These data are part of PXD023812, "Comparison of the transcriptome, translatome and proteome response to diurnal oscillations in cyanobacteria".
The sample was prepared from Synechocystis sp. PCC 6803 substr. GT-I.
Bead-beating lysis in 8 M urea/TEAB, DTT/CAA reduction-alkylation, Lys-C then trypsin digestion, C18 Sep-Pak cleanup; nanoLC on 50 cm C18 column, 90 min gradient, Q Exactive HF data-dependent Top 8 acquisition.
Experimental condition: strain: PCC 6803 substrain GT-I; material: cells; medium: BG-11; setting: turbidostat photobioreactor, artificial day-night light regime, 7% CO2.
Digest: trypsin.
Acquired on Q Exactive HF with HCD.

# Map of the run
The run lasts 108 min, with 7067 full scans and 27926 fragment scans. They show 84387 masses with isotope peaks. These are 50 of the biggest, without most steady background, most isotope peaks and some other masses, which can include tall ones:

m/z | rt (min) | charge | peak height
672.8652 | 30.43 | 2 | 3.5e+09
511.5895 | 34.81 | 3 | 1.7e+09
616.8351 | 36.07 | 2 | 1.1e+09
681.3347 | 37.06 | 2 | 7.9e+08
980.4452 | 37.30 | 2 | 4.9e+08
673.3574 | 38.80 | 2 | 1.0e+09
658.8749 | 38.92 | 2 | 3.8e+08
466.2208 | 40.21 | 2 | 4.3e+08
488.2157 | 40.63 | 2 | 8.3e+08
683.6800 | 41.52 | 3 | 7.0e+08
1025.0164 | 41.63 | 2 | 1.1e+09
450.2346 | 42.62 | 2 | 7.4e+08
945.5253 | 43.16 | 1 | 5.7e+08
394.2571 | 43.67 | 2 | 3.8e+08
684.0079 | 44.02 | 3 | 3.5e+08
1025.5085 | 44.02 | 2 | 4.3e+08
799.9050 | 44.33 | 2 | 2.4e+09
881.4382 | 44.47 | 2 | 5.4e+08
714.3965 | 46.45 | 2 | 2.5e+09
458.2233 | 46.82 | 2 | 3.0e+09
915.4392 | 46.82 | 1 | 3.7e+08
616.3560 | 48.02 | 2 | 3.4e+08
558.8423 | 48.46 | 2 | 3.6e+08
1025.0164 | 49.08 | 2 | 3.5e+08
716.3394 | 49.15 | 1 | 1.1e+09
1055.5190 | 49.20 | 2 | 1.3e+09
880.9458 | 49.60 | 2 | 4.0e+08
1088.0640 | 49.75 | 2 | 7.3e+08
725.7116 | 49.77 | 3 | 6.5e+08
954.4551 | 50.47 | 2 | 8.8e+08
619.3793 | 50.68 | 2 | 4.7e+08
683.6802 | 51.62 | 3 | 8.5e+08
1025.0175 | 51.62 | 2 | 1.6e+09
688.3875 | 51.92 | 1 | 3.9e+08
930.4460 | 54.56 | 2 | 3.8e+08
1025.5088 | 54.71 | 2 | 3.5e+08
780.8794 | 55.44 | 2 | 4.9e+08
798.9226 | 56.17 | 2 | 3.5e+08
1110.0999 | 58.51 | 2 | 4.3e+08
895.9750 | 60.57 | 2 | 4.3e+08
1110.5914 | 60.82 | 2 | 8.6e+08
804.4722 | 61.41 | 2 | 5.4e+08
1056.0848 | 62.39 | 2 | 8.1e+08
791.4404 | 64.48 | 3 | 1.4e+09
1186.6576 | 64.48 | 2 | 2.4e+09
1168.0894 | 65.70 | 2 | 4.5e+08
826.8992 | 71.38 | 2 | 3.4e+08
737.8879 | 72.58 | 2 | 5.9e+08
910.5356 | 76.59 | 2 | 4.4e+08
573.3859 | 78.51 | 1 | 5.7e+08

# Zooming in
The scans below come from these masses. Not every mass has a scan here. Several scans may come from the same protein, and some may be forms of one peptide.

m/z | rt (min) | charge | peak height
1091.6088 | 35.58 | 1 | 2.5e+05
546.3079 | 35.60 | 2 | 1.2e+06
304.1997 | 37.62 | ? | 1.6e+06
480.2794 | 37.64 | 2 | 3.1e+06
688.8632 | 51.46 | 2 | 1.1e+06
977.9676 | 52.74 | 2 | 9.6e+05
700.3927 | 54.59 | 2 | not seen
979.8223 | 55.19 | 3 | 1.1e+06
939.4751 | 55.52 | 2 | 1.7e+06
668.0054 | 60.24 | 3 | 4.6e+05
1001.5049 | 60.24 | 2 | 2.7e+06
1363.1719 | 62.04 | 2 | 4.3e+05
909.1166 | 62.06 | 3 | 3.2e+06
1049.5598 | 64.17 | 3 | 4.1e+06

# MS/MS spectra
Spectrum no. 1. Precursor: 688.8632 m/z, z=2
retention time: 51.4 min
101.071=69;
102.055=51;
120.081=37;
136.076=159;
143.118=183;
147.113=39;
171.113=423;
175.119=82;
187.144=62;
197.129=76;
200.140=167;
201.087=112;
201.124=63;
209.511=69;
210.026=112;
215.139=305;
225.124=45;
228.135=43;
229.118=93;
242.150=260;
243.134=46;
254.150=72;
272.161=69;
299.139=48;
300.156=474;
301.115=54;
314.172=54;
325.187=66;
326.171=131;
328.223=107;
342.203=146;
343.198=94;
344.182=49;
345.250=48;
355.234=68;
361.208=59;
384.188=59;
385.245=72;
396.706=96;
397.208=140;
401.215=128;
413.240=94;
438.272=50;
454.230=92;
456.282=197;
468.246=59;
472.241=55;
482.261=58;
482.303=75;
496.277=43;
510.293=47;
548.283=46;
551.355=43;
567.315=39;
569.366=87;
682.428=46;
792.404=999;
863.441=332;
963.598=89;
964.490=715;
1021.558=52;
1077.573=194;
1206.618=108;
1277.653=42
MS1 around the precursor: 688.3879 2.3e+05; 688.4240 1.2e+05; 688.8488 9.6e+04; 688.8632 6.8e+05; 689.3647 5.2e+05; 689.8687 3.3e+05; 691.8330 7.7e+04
Top candidate: VAEITAPFFPER
Reliability: 99%
Competing matches: n/a
Protein: Urease accessory protein UreE (ureE, P73462)
Interpreted peaks:
101.071=69 unassigned;
102.055=51 E immonium;
120.081=37 F immonium;
136.076=159 unassigned;
143.118=183 a2;
147.113=39 unassigned;
171.113=423 b2;
175.119=82 y1;
187.144=62 int IT-CO;
197.129=76 int IT-H2O;
200.140=167 unassigned;
201.087=112 int AE;
201.124=63 unassigned;
209.511=69 unassigned;
210.026=112 unassigned;
215.139=305 int IT;
225.124=45 int EI-H2O;
228.135=43 unassigned;
229.118=93 unassigned;
242.150=260 unassigned;
243.134=46 int EI;
254.150=72 unassigned;
272.161=69 a3;
299.139=48 unassigned;
300.156=474 b3;
301.115=54 unassigned;
314.172=54 int AEI;
325.187=66 unassigned;
326.171=131 int EIT-H2O;
328.223=107 unassigned;
342.203=146 unassigned;
343.198=94 unassigned;
344.182=49 int EIT;
345.250=48 unassigned;
355.234=68 unassigned;
361.208=59 unassigned;
384.188=59 y3-NH3;
385.245=72 a4;
396.706=96 y6++;
397.208=140 unassigned;
401.215=128 y3;
413.240=94 b4;
438.272=50 unassigned;
454.230=92 unassigned;
456.282=197 unassigned;
468.246=59 unassigned;
472.241=55 unassigned;
482.261=58 unassigned;
482.303=75 unassigned;
496.277=43 b5-H2O;
510.293=47 unassigned;
548.283=46 y4;
551.355=43 unassigned;
567.315=39 b6-H2O;
569.366=87 unassigned;
682.428=46 unassigned;
792.404=999 y6;
863.441=332 y7;
963.598=89 unassigned;
964.490=715 y8;
1021.558=52 unassigned;
1077.573=194 y9;
1206.618=108 y10;
1277.653=42 y11

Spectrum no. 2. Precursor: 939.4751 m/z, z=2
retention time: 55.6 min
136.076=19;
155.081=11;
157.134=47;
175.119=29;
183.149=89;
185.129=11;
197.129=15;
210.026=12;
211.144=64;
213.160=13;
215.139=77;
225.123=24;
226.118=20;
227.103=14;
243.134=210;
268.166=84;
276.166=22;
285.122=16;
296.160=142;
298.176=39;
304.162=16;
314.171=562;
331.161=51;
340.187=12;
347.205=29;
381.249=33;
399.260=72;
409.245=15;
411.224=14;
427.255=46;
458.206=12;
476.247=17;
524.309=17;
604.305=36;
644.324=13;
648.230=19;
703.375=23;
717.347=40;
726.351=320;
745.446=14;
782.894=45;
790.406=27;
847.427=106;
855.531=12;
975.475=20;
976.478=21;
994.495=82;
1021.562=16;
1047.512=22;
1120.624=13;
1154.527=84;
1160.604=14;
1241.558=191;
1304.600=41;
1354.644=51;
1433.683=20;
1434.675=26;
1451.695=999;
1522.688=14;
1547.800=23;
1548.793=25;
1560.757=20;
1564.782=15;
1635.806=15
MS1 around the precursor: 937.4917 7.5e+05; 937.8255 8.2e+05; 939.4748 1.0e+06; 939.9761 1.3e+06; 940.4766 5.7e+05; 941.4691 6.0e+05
Top candidate: ELAIPLSC(cam)FGSVQEATR
Reliability: 99%
Competing matches: n/a
Protein: dTDP-4-dehydrorhamnose reductase (rfbD, P72621)
Interpreted peaks:
136.076=19 unassigned;
155.081=11 unassigned;
157.134=47 int LA-CO;
175.119=29 y1;
183.149=89 int IP-CO;
185.129=11 int LA;
197.129=15 unassigned;
210.026=12 unassigned;
211.144=64 int IP;
213.160=13 unassigned;
215.139=77 a2;
225.123=24 b2-H2O;
226.118=20 unassigned;
227.103=14 unassigned;
243.134=210 b2;
268.166=84 unassigned;
276.166=22 y2;
285.122=16 unassigned;
296.160=142 b3-H2O;
298.176=39 int PLS;
304.162=16 unassigned;
314.171=562 b3;
331.161=51 unassigned;
340.187=12 unassigned;
347.205=29 y3;
381.249=33 unassigned;
399.260=72 a4;
409.245=15 b4-H2O;
411.224=14 unassigned;
427.255=46 b4;
458.206=12 int PLSC(cam);
476.247=17 y4;
524.309=17 b5;
604.305=36 y5;
644.324=13 unassigned;
648.230=19 unassigned;
703.375=23 y6;
717.347=40 y13-H2O++;
726.351=320 y13++;
745.446=14 unassigned;
782.894=45 y14++;
790.406=27 y7;
847.427=106 y8;
855.531=12 unassigned;
975.475=20 unassigned;
976.478=21 y9-H2O;
994.495=82 y9;
1021.562=16 unassigned;
1047.512=22 unassigned;
1120.624=13 unassigned;
1154.527=84 y10;
1160.604=14 unassigned;
1241.558=191 y11;
1304.600=41 unassigned;
1354.644=51 y12;
1433.683=20 y13-H2O;
1434.675=26 y13-NH3;
1451.695=999 y13;
1522.688=14 unassigned;
1547.800=23 unassigned;
1548.793=25 unassigned;
1560.757=20 unassigned;
1564.782=15 y14;
1635.806=15 y15

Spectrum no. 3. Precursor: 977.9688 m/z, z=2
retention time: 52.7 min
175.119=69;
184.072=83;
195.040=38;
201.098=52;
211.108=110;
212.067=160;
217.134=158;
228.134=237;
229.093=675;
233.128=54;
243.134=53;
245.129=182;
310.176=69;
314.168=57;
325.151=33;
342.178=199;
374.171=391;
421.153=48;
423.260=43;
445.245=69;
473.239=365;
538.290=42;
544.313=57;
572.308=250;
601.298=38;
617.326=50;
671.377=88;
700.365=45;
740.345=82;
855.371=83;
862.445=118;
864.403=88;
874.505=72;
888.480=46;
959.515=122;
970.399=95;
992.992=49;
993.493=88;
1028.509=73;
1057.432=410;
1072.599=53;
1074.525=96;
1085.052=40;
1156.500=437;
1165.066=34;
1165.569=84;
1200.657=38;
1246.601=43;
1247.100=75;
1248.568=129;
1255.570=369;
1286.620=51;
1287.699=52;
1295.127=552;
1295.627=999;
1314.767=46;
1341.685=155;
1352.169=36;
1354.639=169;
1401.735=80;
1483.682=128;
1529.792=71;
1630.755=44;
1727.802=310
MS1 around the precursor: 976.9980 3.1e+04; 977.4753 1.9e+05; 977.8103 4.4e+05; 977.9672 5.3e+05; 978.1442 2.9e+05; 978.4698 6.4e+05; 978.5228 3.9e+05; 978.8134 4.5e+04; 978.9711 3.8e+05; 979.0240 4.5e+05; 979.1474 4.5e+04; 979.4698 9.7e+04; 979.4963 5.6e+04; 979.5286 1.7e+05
Top candidate: VQPFEVVVSDDSDDLYK
Reliability: 99%
Competing matches: n/a
Protein: Slr1070 protein (slr1070, P72906)
Interpreted peaks:
175.119=69 unassigned;
184.072=83 unassigned;
195.040=38 unassigned;
201.098=52 unassigned;
211.108=110 b2-NH3;
212.067=160 unassigned;
217.134=158 unassigned;
228.134=237 b2;
229.093=675 unassigned;
233.128=54 unassigned;
243.134=53 unassigned;
245.129=182 unassigned;
310.176=69 y2;
314.168=57 unassigned;
325.151=33 unassigned;
342.178=199 unassigned;
374.171=391 int PFE;
421.153=48 unassigned;
423.260=43 y3;
445.245=69 unassigned;
473.239=365 int PFEV;
538.290=42 y4;
544.313=57 unassigned;
572.308=250 int PFEVV;
601.298=38 b5;
617.326=50 unassigned;
671.377=88 int PFEVVV;
700.365=45 b6;
740.345=82 y6;
855.371=83 y7;
862.445=118 unassigned;
864.403=88 y15++;
874.505=72 unassigned;
888.480=46 unassigned;
959.515=122 unassigned;
970.399=95 y8;
992.992=49 unassigned;
993.493=88 unassigned;
1028.509=73 unassigned;
1057.432=410 y9;
1072.599=53 unassigned;
1074.525=96 unassigned;
1085.052=40 unassigned;
1156.500=437 y10;
1165.066=34 unassigned;
1165.569=84 unassigned;
1200.657=38 unassigned;
1246.601=43 unassigned;
1247.100=75 unassigned;
1248.568=129 unassigned;
1255.570=369 y11;
1286.620=51 unassigned;
1287.699=52 unassigned;
1295.127=552 unassigned;
1295.627=999 unassigned;
1314.767=46 unassigned;
1341.685=155 unassigned;
1352.169=36 unassigned;
1354.639=169 y12;
1401.735=80 unassigned;
1483.682=128 y13;
1529.792=71 unassigned;
1630.755=44 y14;
1727.802=310 y15
Probably co-isolated: ELAIQNSQIASAIALEER (2+, m/z 978.52): 175.12 is y1, 243.13 is b2, 314.17 is b3, 617.33 is y5, 888.48 is y8, 959.52 is y9, 1072.60 is y10, 1200.66 is y11, 1401.74 is y13, 1529.79 is y14

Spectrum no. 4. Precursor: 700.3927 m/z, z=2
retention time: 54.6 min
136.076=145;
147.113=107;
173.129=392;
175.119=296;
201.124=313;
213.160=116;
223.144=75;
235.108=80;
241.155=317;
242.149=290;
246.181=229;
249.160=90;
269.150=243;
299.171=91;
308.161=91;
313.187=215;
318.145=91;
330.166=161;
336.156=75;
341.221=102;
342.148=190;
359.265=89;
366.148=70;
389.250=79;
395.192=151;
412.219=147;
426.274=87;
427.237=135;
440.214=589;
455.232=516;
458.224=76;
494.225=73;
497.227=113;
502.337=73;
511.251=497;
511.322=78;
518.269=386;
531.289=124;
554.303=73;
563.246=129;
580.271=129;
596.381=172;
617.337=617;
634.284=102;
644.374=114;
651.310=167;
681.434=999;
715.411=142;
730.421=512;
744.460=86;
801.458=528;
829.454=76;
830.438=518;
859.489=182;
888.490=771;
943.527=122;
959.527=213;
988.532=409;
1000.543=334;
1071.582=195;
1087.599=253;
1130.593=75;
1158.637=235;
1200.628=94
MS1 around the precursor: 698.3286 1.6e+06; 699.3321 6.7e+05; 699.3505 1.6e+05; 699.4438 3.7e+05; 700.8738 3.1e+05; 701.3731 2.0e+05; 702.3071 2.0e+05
Top candidate: GAIAVEDELLTLR
Reliability: 90%
Competing matches: n/a
Protein: Slr0380 protein (slr0380, Q55594)
Interpreted peaks:
136.076=145 unassigned;
147.113=107 unassigned;
173.129=392 unassigned;
175.119=296 y1;
201.124=313 unassigned;
213.160=116 unassigned;
223.144=75 unassigned;
235.108=80 unassigned;
241.155=317 unassigned;
242.149=290 b3;
246.181=229 unassigned;
249.160=90 unassigned;
269.150=243 unassigned;
299.171=91 unassigned;
308.161=91 unassigned;
313.187=215 b4;
318.145=91 unassigned;
330.166=161 unassigned;
336.156=75 unassigned;
341.221=102 unassigned;
342.148=190 unassigned;
359.265=89 unassigned;
366.148=70 unassigned;
389.250=79 y3;
395.192=151 unassigned;
412.219=147 unassigned;
426.274=87 unassigned;
427.237=135 unassigned;
440.214=589 unassigned;
455.232=516 unassigned;
458.224=76 unassigned;
494.225=73 unassigned;
497.227=113 unassigned;
502.337=73 y4;
511.251=497 unassigned;
511.322=78 unassigned;
518.269=386 unassigned;
531.289=124 unassigned;
554.303=73 unassigned;
563.246=129 unassigned;
580.271=129 unassigned;
596.381=172 unassigned;
617.337=617 unassigned;
634.284=102 unassigned;
644.374=114 unassigned;
651.310=167 unassigned;
681.434=999 unassigned;
715.411=142 unassigned;
730.421=512 unassigned;
744.460=86 y6;
801.458=528 unassigned;
829.454=76 unassigned;
830.438=518 unassigned;
859.489=182 y7;
888.490=771 unassigned;
943.527=122 unassigned;
959.527=213 unassigned;
988.532=409 y8;
1000.543=334 unassigned;
1071.582=195 unassigned;
1087.599=253 y9;
1130.593=75 unassigned;
1158.637=235 y10;
1200.628=94 unassigned

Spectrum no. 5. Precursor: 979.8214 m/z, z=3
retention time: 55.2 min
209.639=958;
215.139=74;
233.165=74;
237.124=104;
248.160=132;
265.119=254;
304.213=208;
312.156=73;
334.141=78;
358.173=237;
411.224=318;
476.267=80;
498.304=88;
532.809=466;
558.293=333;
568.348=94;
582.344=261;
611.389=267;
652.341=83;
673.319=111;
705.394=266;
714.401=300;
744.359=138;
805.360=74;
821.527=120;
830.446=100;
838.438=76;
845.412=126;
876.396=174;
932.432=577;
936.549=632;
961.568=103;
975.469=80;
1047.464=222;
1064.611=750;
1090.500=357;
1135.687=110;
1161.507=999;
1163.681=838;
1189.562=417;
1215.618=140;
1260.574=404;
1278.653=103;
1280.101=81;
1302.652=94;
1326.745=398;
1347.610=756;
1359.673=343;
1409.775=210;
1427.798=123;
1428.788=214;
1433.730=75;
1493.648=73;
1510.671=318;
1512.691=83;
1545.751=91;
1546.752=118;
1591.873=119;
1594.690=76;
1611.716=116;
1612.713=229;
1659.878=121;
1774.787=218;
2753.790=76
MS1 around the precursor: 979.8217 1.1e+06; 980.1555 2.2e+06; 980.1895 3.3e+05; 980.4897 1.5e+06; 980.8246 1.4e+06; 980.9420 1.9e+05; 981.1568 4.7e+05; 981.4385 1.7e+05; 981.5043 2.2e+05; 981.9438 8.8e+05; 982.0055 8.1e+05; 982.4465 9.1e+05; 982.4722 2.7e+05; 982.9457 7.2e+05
Top candidate: LIDRLPLDQVYTYSVNDSTADFYTK
Reliability: 99%
Competing matches: n/a
Protein: UDP-N-acetylmuramoyl-L-alanyl-D-glutamate--2,6-diaminopimelate ligase (murE, Q55469)
Interpreted peaks:
209.639=958 unassigned;
215.139=74 unassigned;
233.165=74 unassigned;
237.124=104 int YT-CO;
248.160=132 y2;
265.119=254 int YT;
304.213=208 unassigned;
312.156=73 unassigned;
334.141=78 int ADF;
358.173=237 unassigned;
411.224=318 y3;
476.267=80 unassigned;
498.304=88 b4;
532.809=466 b9++;
558.293=333 y4;
568.348=94 unassigned;
582.344=261 b10++;
611.389=267 b5;
652.341=83 unassigned;
673.319=111 y5;
705.394=266 b12-H2O++;
714.401=300 b12++;
744.359=138 y6;
805.360=74 unassigned;
821.527=120 b7;
830.446=100 b14-H2O++;
838.438=76 unassigned;
845.412=126 y7;
876.396=174 unassigned;
932.432=577 y8;
936.549=632 b8;
961.568=103 unassigned;
975.469=80 unassigned;
1047.464=222 y9;
1064.611=750 b9;
1090.500=357 unassigned;
1135.687=110 a10;
1161.507=999 y10;
1163.681=838 b10;
1189.562=417 unassigned;
1215.618=140 unassigned;
1260.574=404 y11;
1278.653=103 unassigned;
1280.101=81 unassigned;
1302.652=94 unassigned;
1326.745=398 b11;
1347.610=756 y12;
1359.673=343 unassigned;
1409.775=210 b12-H2O;
1427.798=123 b12;
1428.788=214 unassigned;
1433.730=75 unassigned;
1493.648=73 y13-NH3;
1510.671=318 y13;
1512.691=83 unassigned;
1545.751=91 unassigned;
1546.752=118 unassigned;
1591.873=119 unassigned;
1594.690=76 y14-NH3;
1611.716=116 y14;
1612.713=229 unassigned;
1659.878=121 b14-H2O;
1774.787=218 y15;
2753.790=76 unassigned

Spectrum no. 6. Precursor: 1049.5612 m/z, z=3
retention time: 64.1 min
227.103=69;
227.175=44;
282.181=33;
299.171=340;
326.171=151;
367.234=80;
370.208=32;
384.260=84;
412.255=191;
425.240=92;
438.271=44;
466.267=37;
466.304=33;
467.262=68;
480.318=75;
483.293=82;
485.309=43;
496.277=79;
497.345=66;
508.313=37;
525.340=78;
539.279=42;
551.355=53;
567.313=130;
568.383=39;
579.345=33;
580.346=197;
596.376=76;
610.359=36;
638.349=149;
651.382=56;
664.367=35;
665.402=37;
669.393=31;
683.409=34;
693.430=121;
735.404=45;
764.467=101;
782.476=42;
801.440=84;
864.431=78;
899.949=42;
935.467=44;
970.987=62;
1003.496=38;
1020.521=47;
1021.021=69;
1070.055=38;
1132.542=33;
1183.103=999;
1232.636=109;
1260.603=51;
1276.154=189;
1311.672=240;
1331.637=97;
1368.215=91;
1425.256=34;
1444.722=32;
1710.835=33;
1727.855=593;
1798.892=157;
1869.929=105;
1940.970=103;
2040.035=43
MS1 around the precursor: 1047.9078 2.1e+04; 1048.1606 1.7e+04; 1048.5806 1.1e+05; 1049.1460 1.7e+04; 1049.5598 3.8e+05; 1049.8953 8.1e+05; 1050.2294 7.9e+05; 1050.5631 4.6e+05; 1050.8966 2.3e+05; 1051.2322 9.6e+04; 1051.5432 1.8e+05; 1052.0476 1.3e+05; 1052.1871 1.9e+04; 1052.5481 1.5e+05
Top candidate: LGQLLASVPEVVAAAPWLAQESDRC(cam)PALGK
Reliability: 99%
Competing matches: n/a
Protein: UDP-N-acetylmuramoyl-L-alanyl-D-glutamate--2,6-diaminopimelate ligase (murE, Q55469)
Interpreted peaks:
227.103=69 int PE;
227.175=44 int LL;
282.181=33 int PAL;
299.171=340 b3;
326.171=151 int VPE;
367.234=80 unassigned;
370.208=32 unassigned;
384.260=84 a4;
412.255=191 b4;
425.240=92 int VPEV;
438.271=44 unassigned;
466.267=37 unassigned;
466.304=33 unassigned;
467.262=68 unassigned;
480.318=75 unassigned;
483.293=82 unassigned;
485.309=43 y5;
496.277=79 int PEVVA;
497.345=66 a5;
508.313=37 b5-NH3;
525.340=78 b5;
539.279=42 unassigned;
551.355=53 unassigned;
567.313=130 int PEVVAA;
568.383=39 a6;
579.345=33 b6-NH3;
580.346=197 unassigned;
596.376=76 b6;
610.359=36 unassigned;
638.349=149 unassigned;
651.382=56 unassigned;
664.367=35 unassigned;
665.402=37 b7-H2O;
669.393=31 unassigned;
683.409=34 b7;
693.430=121 unassigned;
735.404=45 unassigned;
764.467=101 b8-H2O;
782.476=42 b8;
801.440=84 y7;
864.431=78 y15++;
899.949=42 y16++;
935.467=44 y17++;
970.987=62 y18++;
1003.496=38 y9;
1020.521=47 y19++;
1021.021=69 y19++ 13C;
1070.055=38 y20++;
1132.542=33 y10;
1183.103=999 y22++;
1232.636=109 y23++;
1260.603=51 y11;
1276.154=189 y24++;
1311.672=240 y25++;
1331.637=97 y12;
1368.215=91 y26++;
1425.256=34 unassigned;
1444.722=32 y13;
1710.835=33 y15-NH3;
1727.855=593 y15;
1798.892=157 y16;
1869.929=105 y17;
1940.970=103 y18;
2040.035=43 y19

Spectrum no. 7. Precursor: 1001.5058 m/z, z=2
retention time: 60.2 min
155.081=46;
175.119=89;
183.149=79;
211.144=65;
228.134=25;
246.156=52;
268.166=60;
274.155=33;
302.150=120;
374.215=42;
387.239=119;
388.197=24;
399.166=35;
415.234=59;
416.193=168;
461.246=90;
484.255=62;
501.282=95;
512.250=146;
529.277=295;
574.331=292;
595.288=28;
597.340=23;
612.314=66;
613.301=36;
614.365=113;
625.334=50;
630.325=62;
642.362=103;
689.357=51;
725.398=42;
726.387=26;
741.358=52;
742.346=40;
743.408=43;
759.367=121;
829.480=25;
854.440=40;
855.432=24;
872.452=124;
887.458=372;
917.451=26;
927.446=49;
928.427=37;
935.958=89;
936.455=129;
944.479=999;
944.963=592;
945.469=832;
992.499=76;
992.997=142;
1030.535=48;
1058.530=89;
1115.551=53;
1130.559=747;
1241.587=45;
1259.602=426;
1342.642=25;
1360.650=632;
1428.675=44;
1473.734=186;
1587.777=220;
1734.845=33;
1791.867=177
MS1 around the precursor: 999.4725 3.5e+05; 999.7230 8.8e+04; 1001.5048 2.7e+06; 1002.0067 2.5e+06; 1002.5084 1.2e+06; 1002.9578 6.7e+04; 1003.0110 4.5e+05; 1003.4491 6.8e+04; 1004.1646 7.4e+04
Top candidate: IPGFNLTEWGPTDLSQAR
Reliability: 99%
Competing matches: n/a
Protein: Slr0380 protein (slr0380, Q55594)
Interpreted peaks:
155.081=46 int PG;
175.119=89 y1;
183.149=79 a2;
211.144=65 b2;
228.134=25 int NL;
246.156=52 y2;
268.166=60 b3;
274.155=33 unassigned;
302.150=120 int PGF;
374.215=42 y3;
387.239=119 a4;
388.197=24 unassigned;
399.166=35 unassigned;
415.234=59 b4;
416.193=168 int PGFN;
461.246=90 y4;
484.255=62 unassigned;
501.282=95 a5;
512.250=146 b5-NH3;
529.277=295 b5;
574.331=292 y5;
595.288=28 unassigned;
597.340=23 unassigned;
612.314=66 unassigned;
613.301=36 unassigned;
614.365=113 a6;
625.334=50 b6-NH3;
630.325=62 int PGFNLT;
642.362=103 b6;
689.357=51 y6;
725.398=42 b7-H2O;
726.387=26 b7-NH3;
741.358=52 unassigned;
742.346=40 unassigned;
743.408=43 b7;
759.367=121 unassigned;
829.480=25 unassigned;
854.440=40 b8-H2O;
855.432=24 b8-NH3;
872.452=124 b8;
887.458=372 y8;
917.451=26 unassigned;
927.446=49 y9-NH3;
928.427=37 unassigned;
935.958=89 y17-H2O++;
936.455=129 y17-NH3++;
944.479=999 y9;
944.963=592 y17++;
945.469=832 y17++ 13C;
992.499=76 parent-H2O++;
992.997=142 parent-NH3++;
1030.535=48 a9;
1058.530=89 b9;
1115.551=53 b10;
1130.559=747 y10;
1241.587=45 y11-H2O;
1259.602=426 y11;
1342.642=25 y12-H2O;
1360.650=632 y12;
1428.675=44 b13;
1473.734=186 y13;
1587.777=220 y14;
1734.845=33 y15;
1791.867=177 y16

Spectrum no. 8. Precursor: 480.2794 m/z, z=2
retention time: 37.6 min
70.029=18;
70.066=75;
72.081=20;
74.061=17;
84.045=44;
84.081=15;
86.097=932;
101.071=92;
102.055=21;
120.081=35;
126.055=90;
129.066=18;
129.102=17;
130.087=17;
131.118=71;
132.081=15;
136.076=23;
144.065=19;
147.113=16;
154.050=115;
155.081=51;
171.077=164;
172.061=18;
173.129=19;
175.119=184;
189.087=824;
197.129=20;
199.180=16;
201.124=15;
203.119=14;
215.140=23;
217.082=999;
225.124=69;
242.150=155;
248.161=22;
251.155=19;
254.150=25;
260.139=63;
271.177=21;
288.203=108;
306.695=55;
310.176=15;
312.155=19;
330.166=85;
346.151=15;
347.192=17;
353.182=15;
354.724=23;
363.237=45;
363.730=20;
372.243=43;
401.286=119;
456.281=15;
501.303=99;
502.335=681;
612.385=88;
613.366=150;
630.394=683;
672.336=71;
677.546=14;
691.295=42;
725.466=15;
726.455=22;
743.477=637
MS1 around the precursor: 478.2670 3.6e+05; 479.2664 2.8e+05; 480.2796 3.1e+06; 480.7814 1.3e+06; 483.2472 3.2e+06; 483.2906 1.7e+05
Top candidate: SELQTLIR
Reliability: 99%
Competing matches: n/a
Protein: Sll1217 protein (sll1217, P74030)
Interpreted peaks:
70.029=18 unassigned;
70.066=75 unassigned;
72.081=20 unassigned;
74.061=17 T immonium;
84.045=44 E-H2O immonium;
84.081=15 unassigned;
86.097=932 L/I immonium;
101.071=92 Q immonium;
102.055=21 E immonium;
120.081=35 unassigned;
126.055=90 unassigned;
129.066=18 unassigned;
129.102=17 unassigned;
130.087=17 unassigned;
131.118=71 unassigned;
132.081=15 unassigned;
136.076=23 unassigned;
144.065=19 unassigned;
147.113=16 unassigned;
154.050=115 unassigned;
155.081=51 unassigned;
171.077=164 unassigned;
172.061=18 unassigned;
173.129=19 unassigned;
175.119=184 y1;
189.087=824 a2;
197.129=20 int TL-H2O;
199.180=16 unassigned;
201.124=15 unassigned;
203.119=14 unassigned;
215.140=23 int TL;
217.082=999 b2;
225.124=69 unassigned;
242.150=155 int LQ;
248.161=22 unassigned;
251.155=19 unassigned;
254.150=25 unassigned;
260.139=63 unassigned;
271.177=21 y2-NH3;
288.203=108 y2;
306.695=55 y5-H2O++;
310.176=15 unassigned;
312.155=19 b3-H2O;
330.166=85 b3;
346.151=15 unassigned;
347.192=17 unassigned;
353.182=15 unassigned;
354.724=23 unassigned;
363.237=45 y6-H2O++;
363.730=20 y6-NH3++;
372.243=43 y6++;
401.286=119 y3;
456.281=15 int LQTL;
501.303=99 unassigned;
502.335=681 y4;
612.385=88 y5-H2O;
613.366=150 y5-NH3;
630.394=683 y5;
672.336=71 unassigned;
677.546=14 unassigned;
691.295=42 unassigned;
725.466=15 y6-H2O;
726.455=22 y6-NH3;
743.477=637 y6

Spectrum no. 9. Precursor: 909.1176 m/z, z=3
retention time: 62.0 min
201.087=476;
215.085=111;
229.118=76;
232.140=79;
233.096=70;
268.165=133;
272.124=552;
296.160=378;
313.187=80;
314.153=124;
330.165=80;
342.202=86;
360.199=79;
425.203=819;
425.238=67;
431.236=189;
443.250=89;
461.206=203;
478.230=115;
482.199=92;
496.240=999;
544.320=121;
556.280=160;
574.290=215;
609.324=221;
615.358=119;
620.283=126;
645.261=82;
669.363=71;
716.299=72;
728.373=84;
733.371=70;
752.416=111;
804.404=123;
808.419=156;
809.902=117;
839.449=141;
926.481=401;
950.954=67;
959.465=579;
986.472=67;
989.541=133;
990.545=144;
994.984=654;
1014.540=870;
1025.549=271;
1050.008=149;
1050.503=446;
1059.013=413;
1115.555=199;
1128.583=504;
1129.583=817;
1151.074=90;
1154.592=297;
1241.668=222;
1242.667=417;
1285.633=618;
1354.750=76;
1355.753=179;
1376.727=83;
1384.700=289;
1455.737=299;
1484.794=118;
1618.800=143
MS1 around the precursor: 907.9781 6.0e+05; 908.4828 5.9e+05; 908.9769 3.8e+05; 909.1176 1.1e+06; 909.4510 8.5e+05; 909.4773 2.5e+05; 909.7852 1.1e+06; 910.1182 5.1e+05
Top candidate: (pyro)-QLAEALQAGNQYAVMEVSSHALAQGR
Reliability: 99%
Competing matches: n/a
Protein: UDP-N-acetylmuramoyl-L-alanyl-D-glutamate--2,6-diaminopimelate ligase (murE, Q55469)
Interpreted peaks:
201.087=476 int AE;
215.085=111 unassigned;
229.118=76 int EV;
232.140=79 y2;
233.096=70 unassigned;
268.165=133 a3;
272.124=552 int AEA;
296.160=378 b3;
313.187=80 int ALQ;
314.153=124 unassigned;
330.165=80 unassigned;
342.202=86 unassigned;
360.199=79 y3;
425.203=819 b4;
425.238=67 unassigned;
431.236=189 y4;
443.250=89 unassigned;
461.206=203 unassigned;
478.230=115 b5-H2O;
482.199=92 unassigned;
496.240=999 b5;
544.320=121 y5;
556.280=160 unassigned;
574.290=215 unassigned;
609.324=221 b6;
615.358=119 y6;
620.283=126 unassigned;
645.261=82 unassigned;
669.363=71 unassigned;
716.299=72 unassigned;
728.373=84 y14++;
733.371=70 unassigned;
752.416=111 y7;
804.404=123 unassigned;
808.419=156 b8;
809.902=117 y15++;
839.449=141 y8;
926.481=401 y9;
950.954=67 y18-NH3++;
959.465=579 y18++;
986.472=67 y19-NH3++;
989.541=133 unassigned;
990.545=144 unassigned;
994.984=654 y19++;
1014.540=870 unassigned;
1025.549=271 y10;
1050.008=149 y20-H2O++;
1050.503=446 y20-NH3++;
1059.013=413 y20++;
1115.555=199 y21++;
1128.583=504 unassigned;
1129.583=817 unassigned;
1151.074=90 y22++;
1154.592=297 y11;
1241.668=222 unassigned;
1242.667=417 unassigned;
1285.633=618 y12;
1354.750=76 unassigned;
1355.753=179 unassigned;
1376.727=83 unassigned;
1384.700=289 y13;
1455.737=299 y14;
1484.794=118 unassigned;
1618.800=143 y15
Probably co-isolated: MTVELINPIAIEQGMR (2+, m/z 907.98): 233.10 is b2, 461.21 is b4, 574.29 is b5, 620.28 is y5, 733.37 is y6, 804.40 is y7, 1014.54 is y9, 1128.58 is y10, 1241.67 is y11, 1354.75 is y12

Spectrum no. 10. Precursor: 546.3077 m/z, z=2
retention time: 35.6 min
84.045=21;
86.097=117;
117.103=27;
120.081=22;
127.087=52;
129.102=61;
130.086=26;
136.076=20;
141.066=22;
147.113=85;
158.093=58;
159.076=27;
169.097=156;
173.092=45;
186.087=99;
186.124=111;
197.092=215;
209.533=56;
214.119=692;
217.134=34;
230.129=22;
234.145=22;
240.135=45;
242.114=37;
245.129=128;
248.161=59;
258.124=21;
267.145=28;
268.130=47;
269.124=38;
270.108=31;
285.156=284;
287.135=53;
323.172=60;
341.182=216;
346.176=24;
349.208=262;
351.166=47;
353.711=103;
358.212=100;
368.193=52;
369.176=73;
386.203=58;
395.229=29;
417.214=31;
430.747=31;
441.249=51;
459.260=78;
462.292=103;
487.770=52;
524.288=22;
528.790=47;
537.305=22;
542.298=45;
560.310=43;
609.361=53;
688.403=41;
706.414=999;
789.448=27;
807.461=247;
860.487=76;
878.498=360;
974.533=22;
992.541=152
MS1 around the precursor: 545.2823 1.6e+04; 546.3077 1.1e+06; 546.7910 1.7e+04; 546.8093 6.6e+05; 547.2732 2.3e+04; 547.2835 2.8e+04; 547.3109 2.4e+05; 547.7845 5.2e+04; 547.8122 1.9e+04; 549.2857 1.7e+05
Top candidate: VNATPFITTK
Reliability: 99%
Competing matches: n/a
Protein: Glutamate-1-semialdehyde 2,1-aminomutase (hemL, Q55665)
Interpreted peaks:
84.045=21 unassigned;
86.097=117 L/I immonium;
117.103=27 unassigned;
120.081=22 F immonium;
127.087=52 unassigned;
129.102=61 y1-H2O;
130.086=26 y1-NH3;
136.076=20 unassigned;
141.066=22 unassigned;
147.113=85 y1;
158.093=58 int NA-CO;
159.076=27 unassigned;
169.097=156 unassigned;
173.092=45 int AT;
186.087=99 int NA;
186.124=111 a2;
197.092=215 b2-NH3;
209.533=56 unassigned;
214.119=692 b2;
217.134=34 int PF-CO;
230.129=22 unassigned;
234.145=22 unassigned;
240.135=45 unassigned;
242.114=37 unassigned;
245.129=128 int PF;
248.161=59 y2;
258.124=21 unassigned;
267.145=28 b3-H2O;
268.130=47 b3-NH3;
269.124=38 int NAT-H2O;
270.108=31 unassigned;
285.156=284 b3;
287.135=53 int NAT;
323.172=60 unassigned;
341.182=216 unassigned;
346.176=24 int TPF;
349.208=262 y3;
351.166=47 unassigned;
353.711=103 y6++;
358.212=100 int PFI;
368.193=52 b4-H2O;
369.176=73 b4-NH3;
386.203=58 b4;
395.229=29 y7-H2O++;
417.214=31 int ATPF;
430.747=31 y8-H2O++;
441.249=51 unassigned;
459.260=78 int TPFI;
462.292=103 y4;
487.770=52 y9-H2O++;
524.288=22 unassigned;
528.790=47 unassigned;
537.305=22 parent-H2O++;
542.298=45 unassigned;
560.310=43 int PFITT;
609.361=53 y5;
688.403=41 y6-H2O;
706.414=999 y6;
789.448=27 y7-H2O;
807.461=247 y7;
860.487=76 y8-H2O;
878.498=360 y8;
974.533=22 y9-H2O;
992.541=152 y9

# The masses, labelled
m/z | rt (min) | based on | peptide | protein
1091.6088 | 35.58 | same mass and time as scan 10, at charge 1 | VNATPFITTK | hemL
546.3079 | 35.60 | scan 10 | VNATPFITTK | hemL
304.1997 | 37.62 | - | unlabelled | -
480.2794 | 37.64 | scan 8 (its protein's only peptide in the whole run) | SELQTLIR | Sll1217 protein (P74030) (rests on one peptide)
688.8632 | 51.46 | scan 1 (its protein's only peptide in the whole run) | VAEITAPFFPER | ureE (rests on one peptide)
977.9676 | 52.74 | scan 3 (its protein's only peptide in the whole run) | VQPFEVVVSDDSDDLYK | Slr1070 protein (P72906) (rests on one peptide)
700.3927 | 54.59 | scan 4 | GAIAVEDELLTLR | Slr0380 protein (Q55594)
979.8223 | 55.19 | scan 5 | LIDRLPLDQVYTYSVNDSTADFYTK | murE
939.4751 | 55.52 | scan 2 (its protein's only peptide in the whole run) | ELAIPLSC(cam)FGSVQEATR | rfbD (rests on one peptide)
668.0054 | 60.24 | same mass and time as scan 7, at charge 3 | IPGFNLTEWGPTDLSQAR | Slr0380 protein (Q55594)
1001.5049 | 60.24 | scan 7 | IPGFNLTEWGPTDLSQAR | Slr0380 protein (Q55594)
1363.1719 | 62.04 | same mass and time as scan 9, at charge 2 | (pyro)-QLAEALQAGNQYAVMEVSSHALAQGR | murE
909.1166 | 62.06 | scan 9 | (pyro)-QLAEALQAGNQYAVMEVSSHALAQGR | murE
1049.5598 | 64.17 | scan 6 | LGQLLASVPEVVAAAPWLAQESDRC(cam)PALGK | murE

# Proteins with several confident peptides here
- Scans 4 and 7: 2 peptides of Slr0380 protein (slr0380, Q55594). These scans cover residues 223-240 and 427-439 of its 459 residues.
- Scans 5, 6 and 9: 3 peptides of UDP-N-acetylmuramoyl-L-alanyl-D-glutamate--2,6-diaminopimelate ligase (murE, Q55469). These scans cover residues 4-33, 178-203 and 260-284 of its 505 residues.